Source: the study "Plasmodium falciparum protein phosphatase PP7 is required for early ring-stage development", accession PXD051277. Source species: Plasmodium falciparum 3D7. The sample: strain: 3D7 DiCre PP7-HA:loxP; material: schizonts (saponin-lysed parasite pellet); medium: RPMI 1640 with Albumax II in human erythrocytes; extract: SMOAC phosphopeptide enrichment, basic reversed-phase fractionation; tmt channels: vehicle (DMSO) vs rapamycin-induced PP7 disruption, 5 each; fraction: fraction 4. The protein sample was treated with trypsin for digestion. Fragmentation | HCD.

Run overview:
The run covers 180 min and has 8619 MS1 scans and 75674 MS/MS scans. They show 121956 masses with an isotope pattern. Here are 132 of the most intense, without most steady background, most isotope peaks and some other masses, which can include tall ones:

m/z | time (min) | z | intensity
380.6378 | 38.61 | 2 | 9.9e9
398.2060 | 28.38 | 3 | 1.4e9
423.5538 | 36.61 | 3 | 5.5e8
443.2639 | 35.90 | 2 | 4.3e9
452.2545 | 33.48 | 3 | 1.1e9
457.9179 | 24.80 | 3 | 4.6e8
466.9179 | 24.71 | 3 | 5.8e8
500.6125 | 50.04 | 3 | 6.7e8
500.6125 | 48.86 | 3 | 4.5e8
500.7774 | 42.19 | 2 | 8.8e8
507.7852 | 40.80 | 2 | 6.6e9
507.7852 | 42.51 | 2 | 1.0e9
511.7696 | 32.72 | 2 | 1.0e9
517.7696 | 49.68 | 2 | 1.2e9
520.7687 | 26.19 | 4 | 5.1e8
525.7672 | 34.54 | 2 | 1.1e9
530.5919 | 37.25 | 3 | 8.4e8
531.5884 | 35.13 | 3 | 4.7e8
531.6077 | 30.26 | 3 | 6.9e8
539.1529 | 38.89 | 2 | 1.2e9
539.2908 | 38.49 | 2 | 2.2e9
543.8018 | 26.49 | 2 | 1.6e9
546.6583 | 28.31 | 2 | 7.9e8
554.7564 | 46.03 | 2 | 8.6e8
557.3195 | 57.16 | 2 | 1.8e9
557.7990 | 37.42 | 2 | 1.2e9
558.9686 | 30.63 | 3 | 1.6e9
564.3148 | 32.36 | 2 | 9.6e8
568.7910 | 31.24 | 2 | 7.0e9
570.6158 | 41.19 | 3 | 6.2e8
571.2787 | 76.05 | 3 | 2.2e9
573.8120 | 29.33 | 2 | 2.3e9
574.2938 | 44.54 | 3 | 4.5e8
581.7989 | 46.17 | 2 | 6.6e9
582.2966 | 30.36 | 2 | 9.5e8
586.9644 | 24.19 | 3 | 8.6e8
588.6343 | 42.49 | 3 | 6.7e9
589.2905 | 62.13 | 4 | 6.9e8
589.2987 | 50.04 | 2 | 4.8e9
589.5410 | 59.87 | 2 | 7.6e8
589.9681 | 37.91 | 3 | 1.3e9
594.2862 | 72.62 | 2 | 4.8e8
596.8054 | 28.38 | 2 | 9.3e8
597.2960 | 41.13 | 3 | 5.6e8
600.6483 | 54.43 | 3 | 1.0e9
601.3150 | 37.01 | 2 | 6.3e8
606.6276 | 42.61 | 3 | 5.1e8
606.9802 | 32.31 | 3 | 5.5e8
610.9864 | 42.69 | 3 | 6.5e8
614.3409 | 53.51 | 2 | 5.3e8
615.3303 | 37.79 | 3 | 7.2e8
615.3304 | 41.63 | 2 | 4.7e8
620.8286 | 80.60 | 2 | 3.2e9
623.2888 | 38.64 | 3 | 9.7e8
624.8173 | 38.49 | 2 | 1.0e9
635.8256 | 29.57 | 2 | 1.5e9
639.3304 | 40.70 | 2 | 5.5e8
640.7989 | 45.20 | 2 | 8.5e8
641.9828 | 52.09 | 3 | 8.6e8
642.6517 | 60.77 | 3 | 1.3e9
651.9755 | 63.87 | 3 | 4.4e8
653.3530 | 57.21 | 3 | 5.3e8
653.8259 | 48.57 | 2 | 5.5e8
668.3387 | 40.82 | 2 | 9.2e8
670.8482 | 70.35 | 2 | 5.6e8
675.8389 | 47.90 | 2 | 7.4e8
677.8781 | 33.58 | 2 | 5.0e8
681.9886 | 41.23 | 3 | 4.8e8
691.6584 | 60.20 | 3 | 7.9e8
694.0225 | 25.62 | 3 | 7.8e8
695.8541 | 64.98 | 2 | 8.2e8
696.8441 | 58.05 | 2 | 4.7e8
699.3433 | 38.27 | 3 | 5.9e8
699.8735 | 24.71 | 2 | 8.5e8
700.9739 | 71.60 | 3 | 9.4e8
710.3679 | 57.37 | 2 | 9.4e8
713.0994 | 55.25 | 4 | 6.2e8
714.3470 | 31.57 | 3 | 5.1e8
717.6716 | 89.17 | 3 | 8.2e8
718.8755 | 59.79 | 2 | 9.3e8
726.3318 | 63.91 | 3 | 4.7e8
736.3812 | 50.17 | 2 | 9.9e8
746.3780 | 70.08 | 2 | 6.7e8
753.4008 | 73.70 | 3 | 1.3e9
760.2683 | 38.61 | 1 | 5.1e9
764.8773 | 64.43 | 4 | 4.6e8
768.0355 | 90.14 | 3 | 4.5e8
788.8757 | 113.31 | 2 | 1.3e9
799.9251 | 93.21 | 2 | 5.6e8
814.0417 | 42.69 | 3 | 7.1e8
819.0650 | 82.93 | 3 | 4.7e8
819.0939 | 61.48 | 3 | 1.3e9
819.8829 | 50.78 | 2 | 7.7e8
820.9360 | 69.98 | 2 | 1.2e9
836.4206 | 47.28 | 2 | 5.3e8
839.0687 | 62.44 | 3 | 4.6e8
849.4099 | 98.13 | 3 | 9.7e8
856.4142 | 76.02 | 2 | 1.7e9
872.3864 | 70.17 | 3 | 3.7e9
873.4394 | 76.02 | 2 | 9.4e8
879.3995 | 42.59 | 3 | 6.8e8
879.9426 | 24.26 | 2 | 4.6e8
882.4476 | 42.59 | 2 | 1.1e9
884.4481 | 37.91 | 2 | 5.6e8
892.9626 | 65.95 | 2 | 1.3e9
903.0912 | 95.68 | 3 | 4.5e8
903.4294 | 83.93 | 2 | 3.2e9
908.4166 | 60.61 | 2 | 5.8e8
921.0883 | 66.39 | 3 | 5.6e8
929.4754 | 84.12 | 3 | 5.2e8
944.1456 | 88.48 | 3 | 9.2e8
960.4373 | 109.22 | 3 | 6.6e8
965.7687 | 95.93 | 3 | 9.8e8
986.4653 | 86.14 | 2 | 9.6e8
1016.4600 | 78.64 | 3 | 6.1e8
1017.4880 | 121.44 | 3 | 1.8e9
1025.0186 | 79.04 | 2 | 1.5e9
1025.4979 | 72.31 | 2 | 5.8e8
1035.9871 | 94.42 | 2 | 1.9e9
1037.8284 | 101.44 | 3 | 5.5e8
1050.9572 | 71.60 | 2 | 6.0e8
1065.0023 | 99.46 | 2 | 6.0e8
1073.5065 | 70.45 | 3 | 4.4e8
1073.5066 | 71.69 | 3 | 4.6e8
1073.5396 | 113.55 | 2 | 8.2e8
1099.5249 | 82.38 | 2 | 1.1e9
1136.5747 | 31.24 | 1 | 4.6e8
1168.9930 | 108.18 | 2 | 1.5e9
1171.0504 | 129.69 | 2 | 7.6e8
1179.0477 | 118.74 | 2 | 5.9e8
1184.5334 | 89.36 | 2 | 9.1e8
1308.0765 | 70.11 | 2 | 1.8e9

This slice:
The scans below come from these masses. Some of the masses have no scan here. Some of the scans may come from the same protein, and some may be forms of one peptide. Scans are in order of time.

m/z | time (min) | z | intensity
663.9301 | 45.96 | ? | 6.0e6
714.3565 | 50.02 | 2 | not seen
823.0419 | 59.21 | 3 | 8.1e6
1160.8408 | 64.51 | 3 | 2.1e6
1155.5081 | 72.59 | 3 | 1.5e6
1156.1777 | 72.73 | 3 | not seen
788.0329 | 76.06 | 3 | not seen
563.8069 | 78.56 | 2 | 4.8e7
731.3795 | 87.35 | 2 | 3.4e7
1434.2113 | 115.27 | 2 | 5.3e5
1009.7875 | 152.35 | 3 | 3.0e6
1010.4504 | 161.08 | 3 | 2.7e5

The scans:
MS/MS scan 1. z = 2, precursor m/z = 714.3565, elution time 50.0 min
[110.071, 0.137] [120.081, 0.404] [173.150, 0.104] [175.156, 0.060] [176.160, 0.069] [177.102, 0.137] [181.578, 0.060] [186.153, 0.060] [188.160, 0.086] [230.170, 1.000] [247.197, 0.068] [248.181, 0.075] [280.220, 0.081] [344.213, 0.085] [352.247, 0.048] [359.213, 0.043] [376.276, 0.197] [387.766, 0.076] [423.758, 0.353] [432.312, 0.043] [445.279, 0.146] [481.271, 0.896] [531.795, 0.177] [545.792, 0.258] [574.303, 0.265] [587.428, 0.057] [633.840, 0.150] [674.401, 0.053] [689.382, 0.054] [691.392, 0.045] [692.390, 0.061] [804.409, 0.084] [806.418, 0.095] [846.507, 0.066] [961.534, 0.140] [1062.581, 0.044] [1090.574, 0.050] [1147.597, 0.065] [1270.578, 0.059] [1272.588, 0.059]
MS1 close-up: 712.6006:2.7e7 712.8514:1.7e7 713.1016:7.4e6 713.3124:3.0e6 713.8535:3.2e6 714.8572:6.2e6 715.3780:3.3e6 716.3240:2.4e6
Fragment matches: b1 +(+229.16)-K(+229.16) 587.43; b4 +GSD 846.51; b4^2 423.76; b5 +D 961.53; b5^2 481.27; b6 +E 1090.57; b6^2 545.79; b7 +G 1147.60; b7^2 574.30; a6 1062.58; imm. F 120.08; cleaved tag 230.17
Proposed sequence: (+229.16)-K(+229.16)GSDDEGFD, probability 55%; or none of these, probability 45%

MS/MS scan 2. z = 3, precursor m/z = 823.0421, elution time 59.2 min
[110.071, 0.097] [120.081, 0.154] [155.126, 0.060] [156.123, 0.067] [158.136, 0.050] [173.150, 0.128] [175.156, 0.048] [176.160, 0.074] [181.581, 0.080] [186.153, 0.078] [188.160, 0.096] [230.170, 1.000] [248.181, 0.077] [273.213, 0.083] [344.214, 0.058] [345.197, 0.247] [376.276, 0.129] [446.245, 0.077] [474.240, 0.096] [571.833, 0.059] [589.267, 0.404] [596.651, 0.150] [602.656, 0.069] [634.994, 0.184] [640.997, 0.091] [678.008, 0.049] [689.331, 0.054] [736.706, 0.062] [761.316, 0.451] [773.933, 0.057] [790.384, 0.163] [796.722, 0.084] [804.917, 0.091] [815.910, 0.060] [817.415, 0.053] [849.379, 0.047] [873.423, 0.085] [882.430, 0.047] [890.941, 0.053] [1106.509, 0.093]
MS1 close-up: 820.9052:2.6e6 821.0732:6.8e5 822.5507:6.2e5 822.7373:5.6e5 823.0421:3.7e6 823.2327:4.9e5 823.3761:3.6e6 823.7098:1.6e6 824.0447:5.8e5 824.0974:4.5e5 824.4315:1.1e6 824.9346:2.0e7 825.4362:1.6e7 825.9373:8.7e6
Fragment matches: b1 +(+229.16)-D 345.20; b2 +E 474.24; b3 +D 589.27; b5 +GD 761.32; b8^2 +AK(+229.16)K(+229.16) 773.93; y11-H3PO4^2 804.92; y13-H3PO4^2 890.94; a2 446.25; p-H3PO4^3 790.38; imm. F 120.08; cleaved tag 230.17
Proposed sequence: (+229.16)-DEDGDAK(+229.16)K(+229.16)GS(+79.97)DDEGFD, probability 90%

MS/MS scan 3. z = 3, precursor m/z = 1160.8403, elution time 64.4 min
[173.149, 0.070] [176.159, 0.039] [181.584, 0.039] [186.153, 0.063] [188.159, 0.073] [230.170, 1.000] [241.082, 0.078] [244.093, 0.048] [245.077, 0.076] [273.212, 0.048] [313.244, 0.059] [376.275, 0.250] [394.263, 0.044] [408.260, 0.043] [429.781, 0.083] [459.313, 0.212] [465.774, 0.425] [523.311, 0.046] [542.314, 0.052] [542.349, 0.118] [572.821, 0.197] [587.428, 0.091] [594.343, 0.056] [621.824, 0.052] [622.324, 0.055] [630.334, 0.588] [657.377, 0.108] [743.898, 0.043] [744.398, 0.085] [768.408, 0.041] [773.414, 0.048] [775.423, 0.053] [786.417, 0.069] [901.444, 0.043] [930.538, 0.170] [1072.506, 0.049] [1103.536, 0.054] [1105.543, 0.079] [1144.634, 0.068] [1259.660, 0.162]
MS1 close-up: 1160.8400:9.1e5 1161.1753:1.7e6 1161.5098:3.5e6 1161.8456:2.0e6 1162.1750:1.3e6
Fragment matches: y1 +K(+229.16) 376.28; y2 +M(+15.99) 523.31; b1 +(+229.16)-K(+229.16) 587.43; b3^2 +NN 408.26; b4 +D 930.54; b4^2 465.77; b6 +VD 1144.63; b6^2 572.82; b7 +D 1259.66; b7^2 630.33; b9^2 +IN 743.90; y2-CH4SO 459.31; b7-NH3^2 621.82; int NE 244.09; int ED 245.08; cleaved tag 230.17; b7-NH3^2 M+1 622.32
Proposed sequence: (+229.16)-K(+229.16)NNDVDDINEEEDEEGNDEDT(+79.97)M(+15.99)K(+229.16), probability 90%

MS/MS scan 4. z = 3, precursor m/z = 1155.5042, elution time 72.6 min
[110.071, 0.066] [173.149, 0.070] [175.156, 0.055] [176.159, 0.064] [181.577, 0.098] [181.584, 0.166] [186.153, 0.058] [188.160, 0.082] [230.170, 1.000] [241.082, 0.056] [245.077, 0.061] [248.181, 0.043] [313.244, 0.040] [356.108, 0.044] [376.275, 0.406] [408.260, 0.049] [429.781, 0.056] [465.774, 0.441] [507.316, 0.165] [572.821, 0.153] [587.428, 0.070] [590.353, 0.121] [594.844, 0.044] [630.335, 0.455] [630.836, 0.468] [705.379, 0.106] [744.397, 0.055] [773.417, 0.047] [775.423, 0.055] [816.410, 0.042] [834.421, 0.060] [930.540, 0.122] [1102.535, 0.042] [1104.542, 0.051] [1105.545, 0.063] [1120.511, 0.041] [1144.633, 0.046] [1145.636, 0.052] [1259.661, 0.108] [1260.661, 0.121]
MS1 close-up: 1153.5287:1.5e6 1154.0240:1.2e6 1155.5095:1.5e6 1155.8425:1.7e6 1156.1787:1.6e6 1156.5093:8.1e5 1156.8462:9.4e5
Against scan 3, this peptide measures about 16.01 Da lighter. Recurring here: scan 3's b3^2, b4, b4^2, b6, b6^2, b7, b7^2 and y1.
Fragment matches: y1 +K(+229.16) 376.28; y2 +M 507.32; b1 +(+229.16)-K(+229.16) 587.43; b3^2 +NN 408.26; b4 +D 930.54; b4^2 465.77; b6 +VD 1144.63; b6^2 572.82; b7 +D 1259.66; b7^2 630.34; y3-H3PO4 590.35; y4-H3PO4 705.38; y5-H3PO4 834.42; y8-H3PO4 1120.51; int ED 245.08; cleaved tag 230.17; b7^2 M+1 630.84; b6 M+1 1145.64; b7 M+1 1260.66
Proposed sequence: (+229.16)-K(+229.16)NNDVDDINEEEDEEGNDEDT(+79.97)MK(+229.16), probability 99%

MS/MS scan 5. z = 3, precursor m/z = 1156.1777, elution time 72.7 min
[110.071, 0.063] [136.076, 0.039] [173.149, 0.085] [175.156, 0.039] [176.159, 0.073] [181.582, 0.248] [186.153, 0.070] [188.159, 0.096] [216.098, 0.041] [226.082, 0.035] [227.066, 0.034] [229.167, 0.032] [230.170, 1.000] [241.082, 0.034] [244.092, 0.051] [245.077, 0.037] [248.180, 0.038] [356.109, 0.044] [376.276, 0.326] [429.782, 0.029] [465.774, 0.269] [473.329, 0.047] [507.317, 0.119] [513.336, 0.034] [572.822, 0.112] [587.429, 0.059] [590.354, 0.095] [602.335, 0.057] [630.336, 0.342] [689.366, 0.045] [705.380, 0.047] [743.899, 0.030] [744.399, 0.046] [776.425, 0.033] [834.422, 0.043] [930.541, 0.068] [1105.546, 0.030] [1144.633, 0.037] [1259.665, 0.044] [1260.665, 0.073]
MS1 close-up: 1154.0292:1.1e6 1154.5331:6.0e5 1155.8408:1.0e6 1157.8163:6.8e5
Fragment matches: y1 +K(+229.16) 376.28; y2 +M 507.32; b1 +(+229.16)-K(+229.16) 587.43; b4 +NND 930.54; b4^2 465.77; b6 +VD 1144.63; b6^2 572.82; b7 +D 1259.67; b7^2 630.34; b9^2 +IN 743.90; y3-H3PO4 590.35; y4-H3PO4 705.38; y5-H3PO4 834.42; cleaved tag 230.17; b9^2 M+1 744.40; b7 M+1 1260.67
Proposed sequence: (+229.16)-K(+229.16)NNDVDDINEEEDEEGNDEDT(+79.97)MK(+229.16) via the M+2 peak, probability 90%

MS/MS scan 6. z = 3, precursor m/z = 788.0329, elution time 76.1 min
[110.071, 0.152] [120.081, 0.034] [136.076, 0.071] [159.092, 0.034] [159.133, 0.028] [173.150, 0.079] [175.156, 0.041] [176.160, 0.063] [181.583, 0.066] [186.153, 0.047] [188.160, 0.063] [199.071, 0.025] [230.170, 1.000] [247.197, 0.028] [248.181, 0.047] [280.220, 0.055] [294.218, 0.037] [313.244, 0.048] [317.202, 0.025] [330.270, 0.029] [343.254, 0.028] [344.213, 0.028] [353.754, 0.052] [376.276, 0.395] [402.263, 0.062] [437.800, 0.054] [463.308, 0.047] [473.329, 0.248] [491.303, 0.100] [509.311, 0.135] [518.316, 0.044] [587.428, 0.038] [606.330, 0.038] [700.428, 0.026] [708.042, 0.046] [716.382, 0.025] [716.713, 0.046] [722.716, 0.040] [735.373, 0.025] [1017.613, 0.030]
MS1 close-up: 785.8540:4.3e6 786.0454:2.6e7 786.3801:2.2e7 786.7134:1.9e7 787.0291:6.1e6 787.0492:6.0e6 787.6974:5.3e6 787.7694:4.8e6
Fragment matches: y1 +K(+229.16) 376.28; y2 +D 491.30; y3 +D 606.33; y4 +E 735.37; b1 +(+229.16)-K(+229.16) 587.43; b1^2 294.22; b3-H3PO4^2 402.26; b5-H3PO4 1017.61; b5-H3PO4^2 509.31; imm. F 120.08; cleaved tag 230.17
Proposed sequence: (+229.16)-K(+229.16)FS(+79.97)VDTS(+79.97)ENEDDK(+229.16) via the M+1 peak, probability 45%; or (+229.16)-K(+229.16)FS(+79.97)VDT(+79.97)SENEDDK(+229.16) via the M+1 peak, probability 30%; or none of these, probability 25%
Positional isomers that this scan does not fully resolve.

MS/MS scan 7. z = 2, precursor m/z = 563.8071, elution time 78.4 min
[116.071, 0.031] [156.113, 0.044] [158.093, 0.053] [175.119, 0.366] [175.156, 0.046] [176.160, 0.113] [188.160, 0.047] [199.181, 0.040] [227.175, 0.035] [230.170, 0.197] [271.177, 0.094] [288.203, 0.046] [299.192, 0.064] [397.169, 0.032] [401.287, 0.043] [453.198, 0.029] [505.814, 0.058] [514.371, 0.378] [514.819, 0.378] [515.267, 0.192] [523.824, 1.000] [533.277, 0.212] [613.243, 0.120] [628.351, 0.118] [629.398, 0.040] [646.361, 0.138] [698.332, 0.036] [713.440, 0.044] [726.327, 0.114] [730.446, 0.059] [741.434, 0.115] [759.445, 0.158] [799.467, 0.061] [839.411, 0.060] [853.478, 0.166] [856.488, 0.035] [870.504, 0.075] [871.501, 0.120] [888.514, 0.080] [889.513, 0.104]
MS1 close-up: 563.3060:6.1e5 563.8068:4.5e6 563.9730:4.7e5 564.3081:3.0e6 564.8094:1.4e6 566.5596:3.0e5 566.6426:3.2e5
Fragment matches: y1 +R 175.12; y2 +I 288.20; y3 +L 401.29; y4 +L 514.37; y5 +D 629.40; y6 +T 730.45; b1 +(+229.16)-S(+79.97) 397.17; b3 +TD 613.24; b4 +L 726.33; b5 +L 839.41; y1-NH3 158.09; y2-NH3 271.18; b3-H3PO4 515.27; b4-H3PO4 628.35; b5-H3PO4 741.43; a4 698.33; p-H3PO4^2 514.82; int LL-CO 199.18; int LL 227.18; cleaved tag 230.17
Proposed sequence: (+229.16)-S(+79.97)TDLLIR, probability 85%; or (+229.16)-S(+79.97)TDLIIR, probability 15%
The I/L forms fit the peaks equally well.

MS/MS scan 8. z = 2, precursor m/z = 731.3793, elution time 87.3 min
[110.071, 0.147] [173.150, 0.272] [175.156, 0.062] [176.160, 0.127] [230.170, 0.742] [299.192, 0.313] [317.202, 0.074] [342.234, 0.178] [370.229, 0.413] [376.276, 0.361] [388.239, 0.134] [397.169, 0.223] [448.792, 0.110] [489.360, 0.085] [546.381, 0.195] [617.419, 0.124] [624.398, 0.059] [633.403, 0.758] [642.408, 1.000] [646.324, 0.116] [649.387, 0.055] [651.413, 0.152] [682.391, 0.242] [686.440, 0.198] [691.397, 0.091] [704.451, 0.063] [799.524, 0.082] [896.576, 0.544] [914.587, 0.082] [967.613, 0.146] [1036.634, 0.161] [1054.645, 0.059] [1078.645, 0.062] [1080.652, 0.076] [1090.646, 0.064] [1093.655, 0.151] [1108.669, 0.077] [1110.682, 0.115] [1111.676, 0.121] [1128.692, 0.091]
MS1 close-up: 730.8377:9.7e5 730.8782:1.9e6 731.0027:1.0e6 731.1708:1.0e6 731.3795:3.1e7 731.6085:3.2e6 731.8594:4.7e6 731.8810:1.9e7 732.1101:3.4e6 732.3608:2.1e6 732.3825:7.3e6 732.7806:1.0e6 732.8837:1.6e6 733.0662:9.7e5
Fragment matches: y1 +K(+229.16) 376.28; y2 +I 489.36; y3 +G 546.38; y4 +A 617.42; b1 +(+229.16)-S(+79.97) 397.17; y5-H3PO4 686.44; y6-H3PO4 799.52; y7-H3PO4 896.58; y7-H3PO4^2 448.79; y8-H3PO4 967.61; b2-H3PO4 370.23; p-H3PO4^2 682.39; cleaved tag 230.17
Proposed sequence: (+229.16)-S(+79.97)APIS(+79.97)AGIK(+229.16), probability 99%

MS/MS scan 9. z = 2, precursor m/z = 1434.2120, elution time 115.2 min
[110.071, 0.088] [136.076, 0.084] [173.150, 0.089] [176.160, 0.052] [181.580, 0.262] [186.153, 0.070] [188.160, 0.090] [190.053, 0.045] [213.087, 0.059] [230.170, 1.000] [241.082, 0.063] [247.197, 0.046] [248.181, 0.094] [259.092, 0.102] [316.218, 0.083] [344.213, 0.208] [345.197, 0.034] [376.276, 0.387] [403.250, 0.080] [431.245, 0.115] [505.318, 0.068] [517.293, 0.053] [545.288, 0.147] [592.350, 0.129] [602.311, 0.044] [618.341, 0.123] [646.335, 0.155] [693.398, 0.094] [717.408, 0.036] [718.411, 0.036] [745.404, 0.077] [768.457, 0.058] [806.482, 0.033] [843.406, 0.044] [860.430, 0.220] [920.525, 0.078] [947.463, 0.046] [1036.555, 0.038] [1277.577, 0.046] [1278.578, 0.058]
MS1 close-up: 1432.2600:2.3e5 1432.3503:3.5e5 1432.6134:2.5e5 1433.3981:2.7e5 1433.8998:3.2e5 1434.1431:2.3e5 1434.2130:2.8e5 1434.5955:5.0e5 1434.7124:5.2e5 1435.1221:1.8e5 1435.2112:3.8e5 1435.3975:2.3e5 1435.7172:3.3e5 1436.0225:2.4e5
Fragment matches: y1 +K(+229.16) 376.28; y2 +E 505.32; y3 +S 592.35; y4 +T 693.40; y5 +L 806.48; y6 +N 920.53; b1 +(+229.16)-N 344.21; b2 +S 431.25; b3 +N 545.29; b4 +T 646.34; b5 +V 745.40; b6 +D 860.43; b7 +S 947.46; b10 +SEN 1277.58; b6-NH3 843.41; a1 316.22; a2 403.25; a3 517.29; a4 618.34; a5 717.41; int EE-H2O 241.08; int EE 259.09; cleaved tag 230.17; b10 M+1 1278.58
Proposed sequence: (+229.16)-NSNTVDSSENVEEVVDNLTSEK(+229.16), probability 99%

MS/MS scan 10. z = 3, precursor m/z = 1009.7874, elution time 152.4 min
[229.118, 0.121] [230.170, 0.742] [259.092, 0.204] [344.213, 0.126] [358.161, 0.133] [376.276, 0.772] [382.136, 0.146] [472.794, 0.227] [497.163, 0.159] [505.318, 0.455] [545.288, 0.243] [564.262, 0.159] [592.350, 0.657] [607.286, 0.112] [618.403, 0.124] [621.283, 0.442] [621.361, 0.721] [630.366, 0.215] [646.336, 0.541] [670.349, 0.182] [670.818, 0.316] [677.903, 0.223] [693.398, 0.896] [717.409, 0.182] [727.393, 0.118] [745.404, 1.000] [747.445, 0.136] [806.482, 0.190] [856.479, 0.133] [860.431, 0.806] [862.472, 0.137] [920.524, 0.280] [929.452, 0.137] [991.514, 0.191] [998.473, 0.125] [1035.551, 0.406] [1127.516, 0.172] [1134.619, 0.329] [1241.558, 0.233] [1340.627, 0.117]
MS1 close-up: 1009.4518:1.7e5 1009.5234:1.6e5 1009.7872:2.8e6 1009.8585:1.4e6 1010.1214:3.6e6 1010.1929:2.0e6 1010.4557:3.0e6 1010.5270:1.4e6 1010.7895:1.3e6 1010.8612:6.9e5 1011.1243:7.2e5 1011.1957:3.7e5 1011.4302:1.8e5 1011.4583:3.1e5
Against scan 9, this peptide measures about 159.93 Da heavier. Recurring here: that scan's b5, b6, y1, y2, y3, y4, y5 and y6.
Fragment matches: y1 +K(+229.16) 376.28; y2 +E 505.32; y3 +S 592.35; y4 +T 693.40; y5 +L 806.48; y6 +N 920.52; y7 +D 1035.55; y8 +V 1134.62; b1 +(+229.16)-N 344.21; b3 +SN 545.29; b4 +T 646.34; b5 +V 745.40; b6 +D 860.43; b5-H2O 727.39; b7-H3PO4 929.45; a5 717.41; int VE 229.12; int EE 259.09; int VEE 358.16; cleaved tag 230.17
Proposed sequence: (+229.16)-NSNTVDS(+79.97)S(+79.97)ENVEEVVDNLTSEK(+229.16), probability 99%

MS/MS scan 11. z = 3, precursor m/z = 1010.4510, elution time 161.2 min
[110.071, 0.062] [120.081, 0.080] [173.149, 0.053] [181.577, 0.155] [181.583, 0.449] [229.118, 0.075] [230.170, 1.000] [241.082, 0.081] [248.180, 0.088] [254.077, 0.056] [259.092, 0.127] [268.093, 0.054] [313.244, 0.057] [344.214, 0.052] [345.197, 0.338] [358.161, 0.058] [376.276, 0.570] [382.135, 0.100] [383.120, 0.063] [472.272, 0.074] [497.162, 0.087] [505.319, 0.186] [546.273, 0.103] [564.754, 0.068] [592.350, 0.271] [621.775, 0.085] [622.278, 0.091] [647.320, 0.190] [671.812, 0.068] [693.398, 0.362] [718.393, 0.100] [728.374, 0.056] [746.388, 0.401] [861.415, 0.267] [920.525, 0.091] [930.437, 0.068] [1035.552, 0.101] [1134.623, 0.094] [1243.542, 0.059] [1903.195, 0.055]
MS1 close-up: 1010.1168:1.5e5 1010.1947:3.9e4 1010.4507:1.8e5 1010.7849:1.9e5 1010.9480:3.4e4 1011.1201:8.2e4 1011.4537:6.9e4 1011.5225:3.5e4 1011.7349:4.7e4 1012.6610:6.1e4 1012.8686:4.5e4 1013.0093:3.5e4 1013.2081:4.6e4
Fragment matches: y1 +K(+229.16) 376.28; y2 +E 505.32; y3 +S 592.35; y4 +T 693.40; y6 +NL 920.53; y7 +D 1035.55; y8 +V 1134.62; y11^2 +EEV 746.39; b1 +(+229.16)-N(+0.98) 345.20; int VEE 358.16; cleaved tag 230.17
Proposed sequence: (+229.16)-N(+0.98)S(+79.97)NT(+79.97)VDSSENVEEVVDNLTSEK(+229.16) via the M+1 peak, probability 40%; or (+229.16)-NS(+79.97)NT(+79.97)VDSSEN(+0.98)VEEVVDNLTSEK(+229.16) via the M+1 peak, probability 15%; or (+229.16)-NS(+79.97)N(+0.98)T(+79.97)VDSSENVEEVVDNLTSEK(+229.16) via the M+1 peak, probability 10%; or (+229.16)-NS(+79.97)NTVDS(+79.97)SENVEEVVDNLTSEK(+229.16) via the M+2 peak, probability 5%; or none of these, probability 30%

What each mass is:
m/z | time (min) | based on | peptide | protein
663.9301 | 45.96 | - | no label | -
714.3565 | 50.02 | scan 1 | (+229.16)-K(+229.16)GSDDEGFD (uncertain) | KS1 protein (Q8IL59), if the peptide is right
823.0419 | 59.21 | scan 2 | (+229.16)-DEDGDAK(+229.16)K(+229.16)GS(+79.97)DDEGFD | KS1 protein (Q8IL59)
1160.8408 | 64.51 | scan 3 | (+229.16)-K(+229.16)NNDVDDINEEEDEEGNDEDT(+79.97)M(+15.99)K(+229.16) | KS1 protein (Q8IL59)
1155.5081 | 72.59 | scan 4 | (+229.16)-K(+229.16)NNDVDDINEEEDEEGNDEDT(+79.97)MK(+229.16) | KS1 protein (Q8IL59)
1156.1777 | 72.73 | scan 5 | (+229.16)-K(+229.16)NNDVDDINEEEDEEGNDEDT(+79.97)MK(+229.16) via the M+2 peak | KS1 protein (Q8IL59)
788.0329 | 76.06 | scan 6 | (+229.16)-K(+229.16)FS(+79.97)VDTS(+79.97)ENEDDK(+229.16) via the M+1 peak (only a guess) | KS1 protein (Q8IL59), if the peptide is right
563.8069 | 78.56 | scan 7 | (+229.16)-S(+79.97)TDLLIR | Histone H3 (C6KSV0)
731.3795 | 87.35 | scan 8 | (+229.16)-S(+79.97)APIS(+79.97)AGIK(+229.16) | Histone H3 (C6KSV0)
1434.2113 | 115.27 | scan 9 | (+229.16)-NSNTVDSSENVEEVVDNLTSEK(+229.16) | KS1 protein (Q8IL59)
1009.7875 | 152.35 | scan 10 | (+229.16)-NSNTVDS(+79.97)S(+79.97)ENVEEVVDNLTSEK(+229.16) | KS1 protein (Q8IL59)
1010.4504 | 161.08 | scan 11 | (+229.16)-N(+0.98)S(+79.97)NT(+79.97)VDSSENVEEVVDNLTSEK(+229.16) via the M+1 peak (only a guess) | KS1 protein (Q8IL59), if the peptide is right

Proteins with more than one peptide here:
- Scans 2, 3, 4, 5, 9 and 10: 3 peptides of KS1 protein (PF3D7_1441100, Q8IL59). These scans cover residues 6-27, 43-65 and 212-227 of its 227 residues. Scans 1, 6 and 11 may belong here too.
- Scans 7 and 8: 2 peptides of Histone H3 (PF3D7_0610400, C6KSV0). These scans cover residues 29-37 and 58-64 of its 136 residues.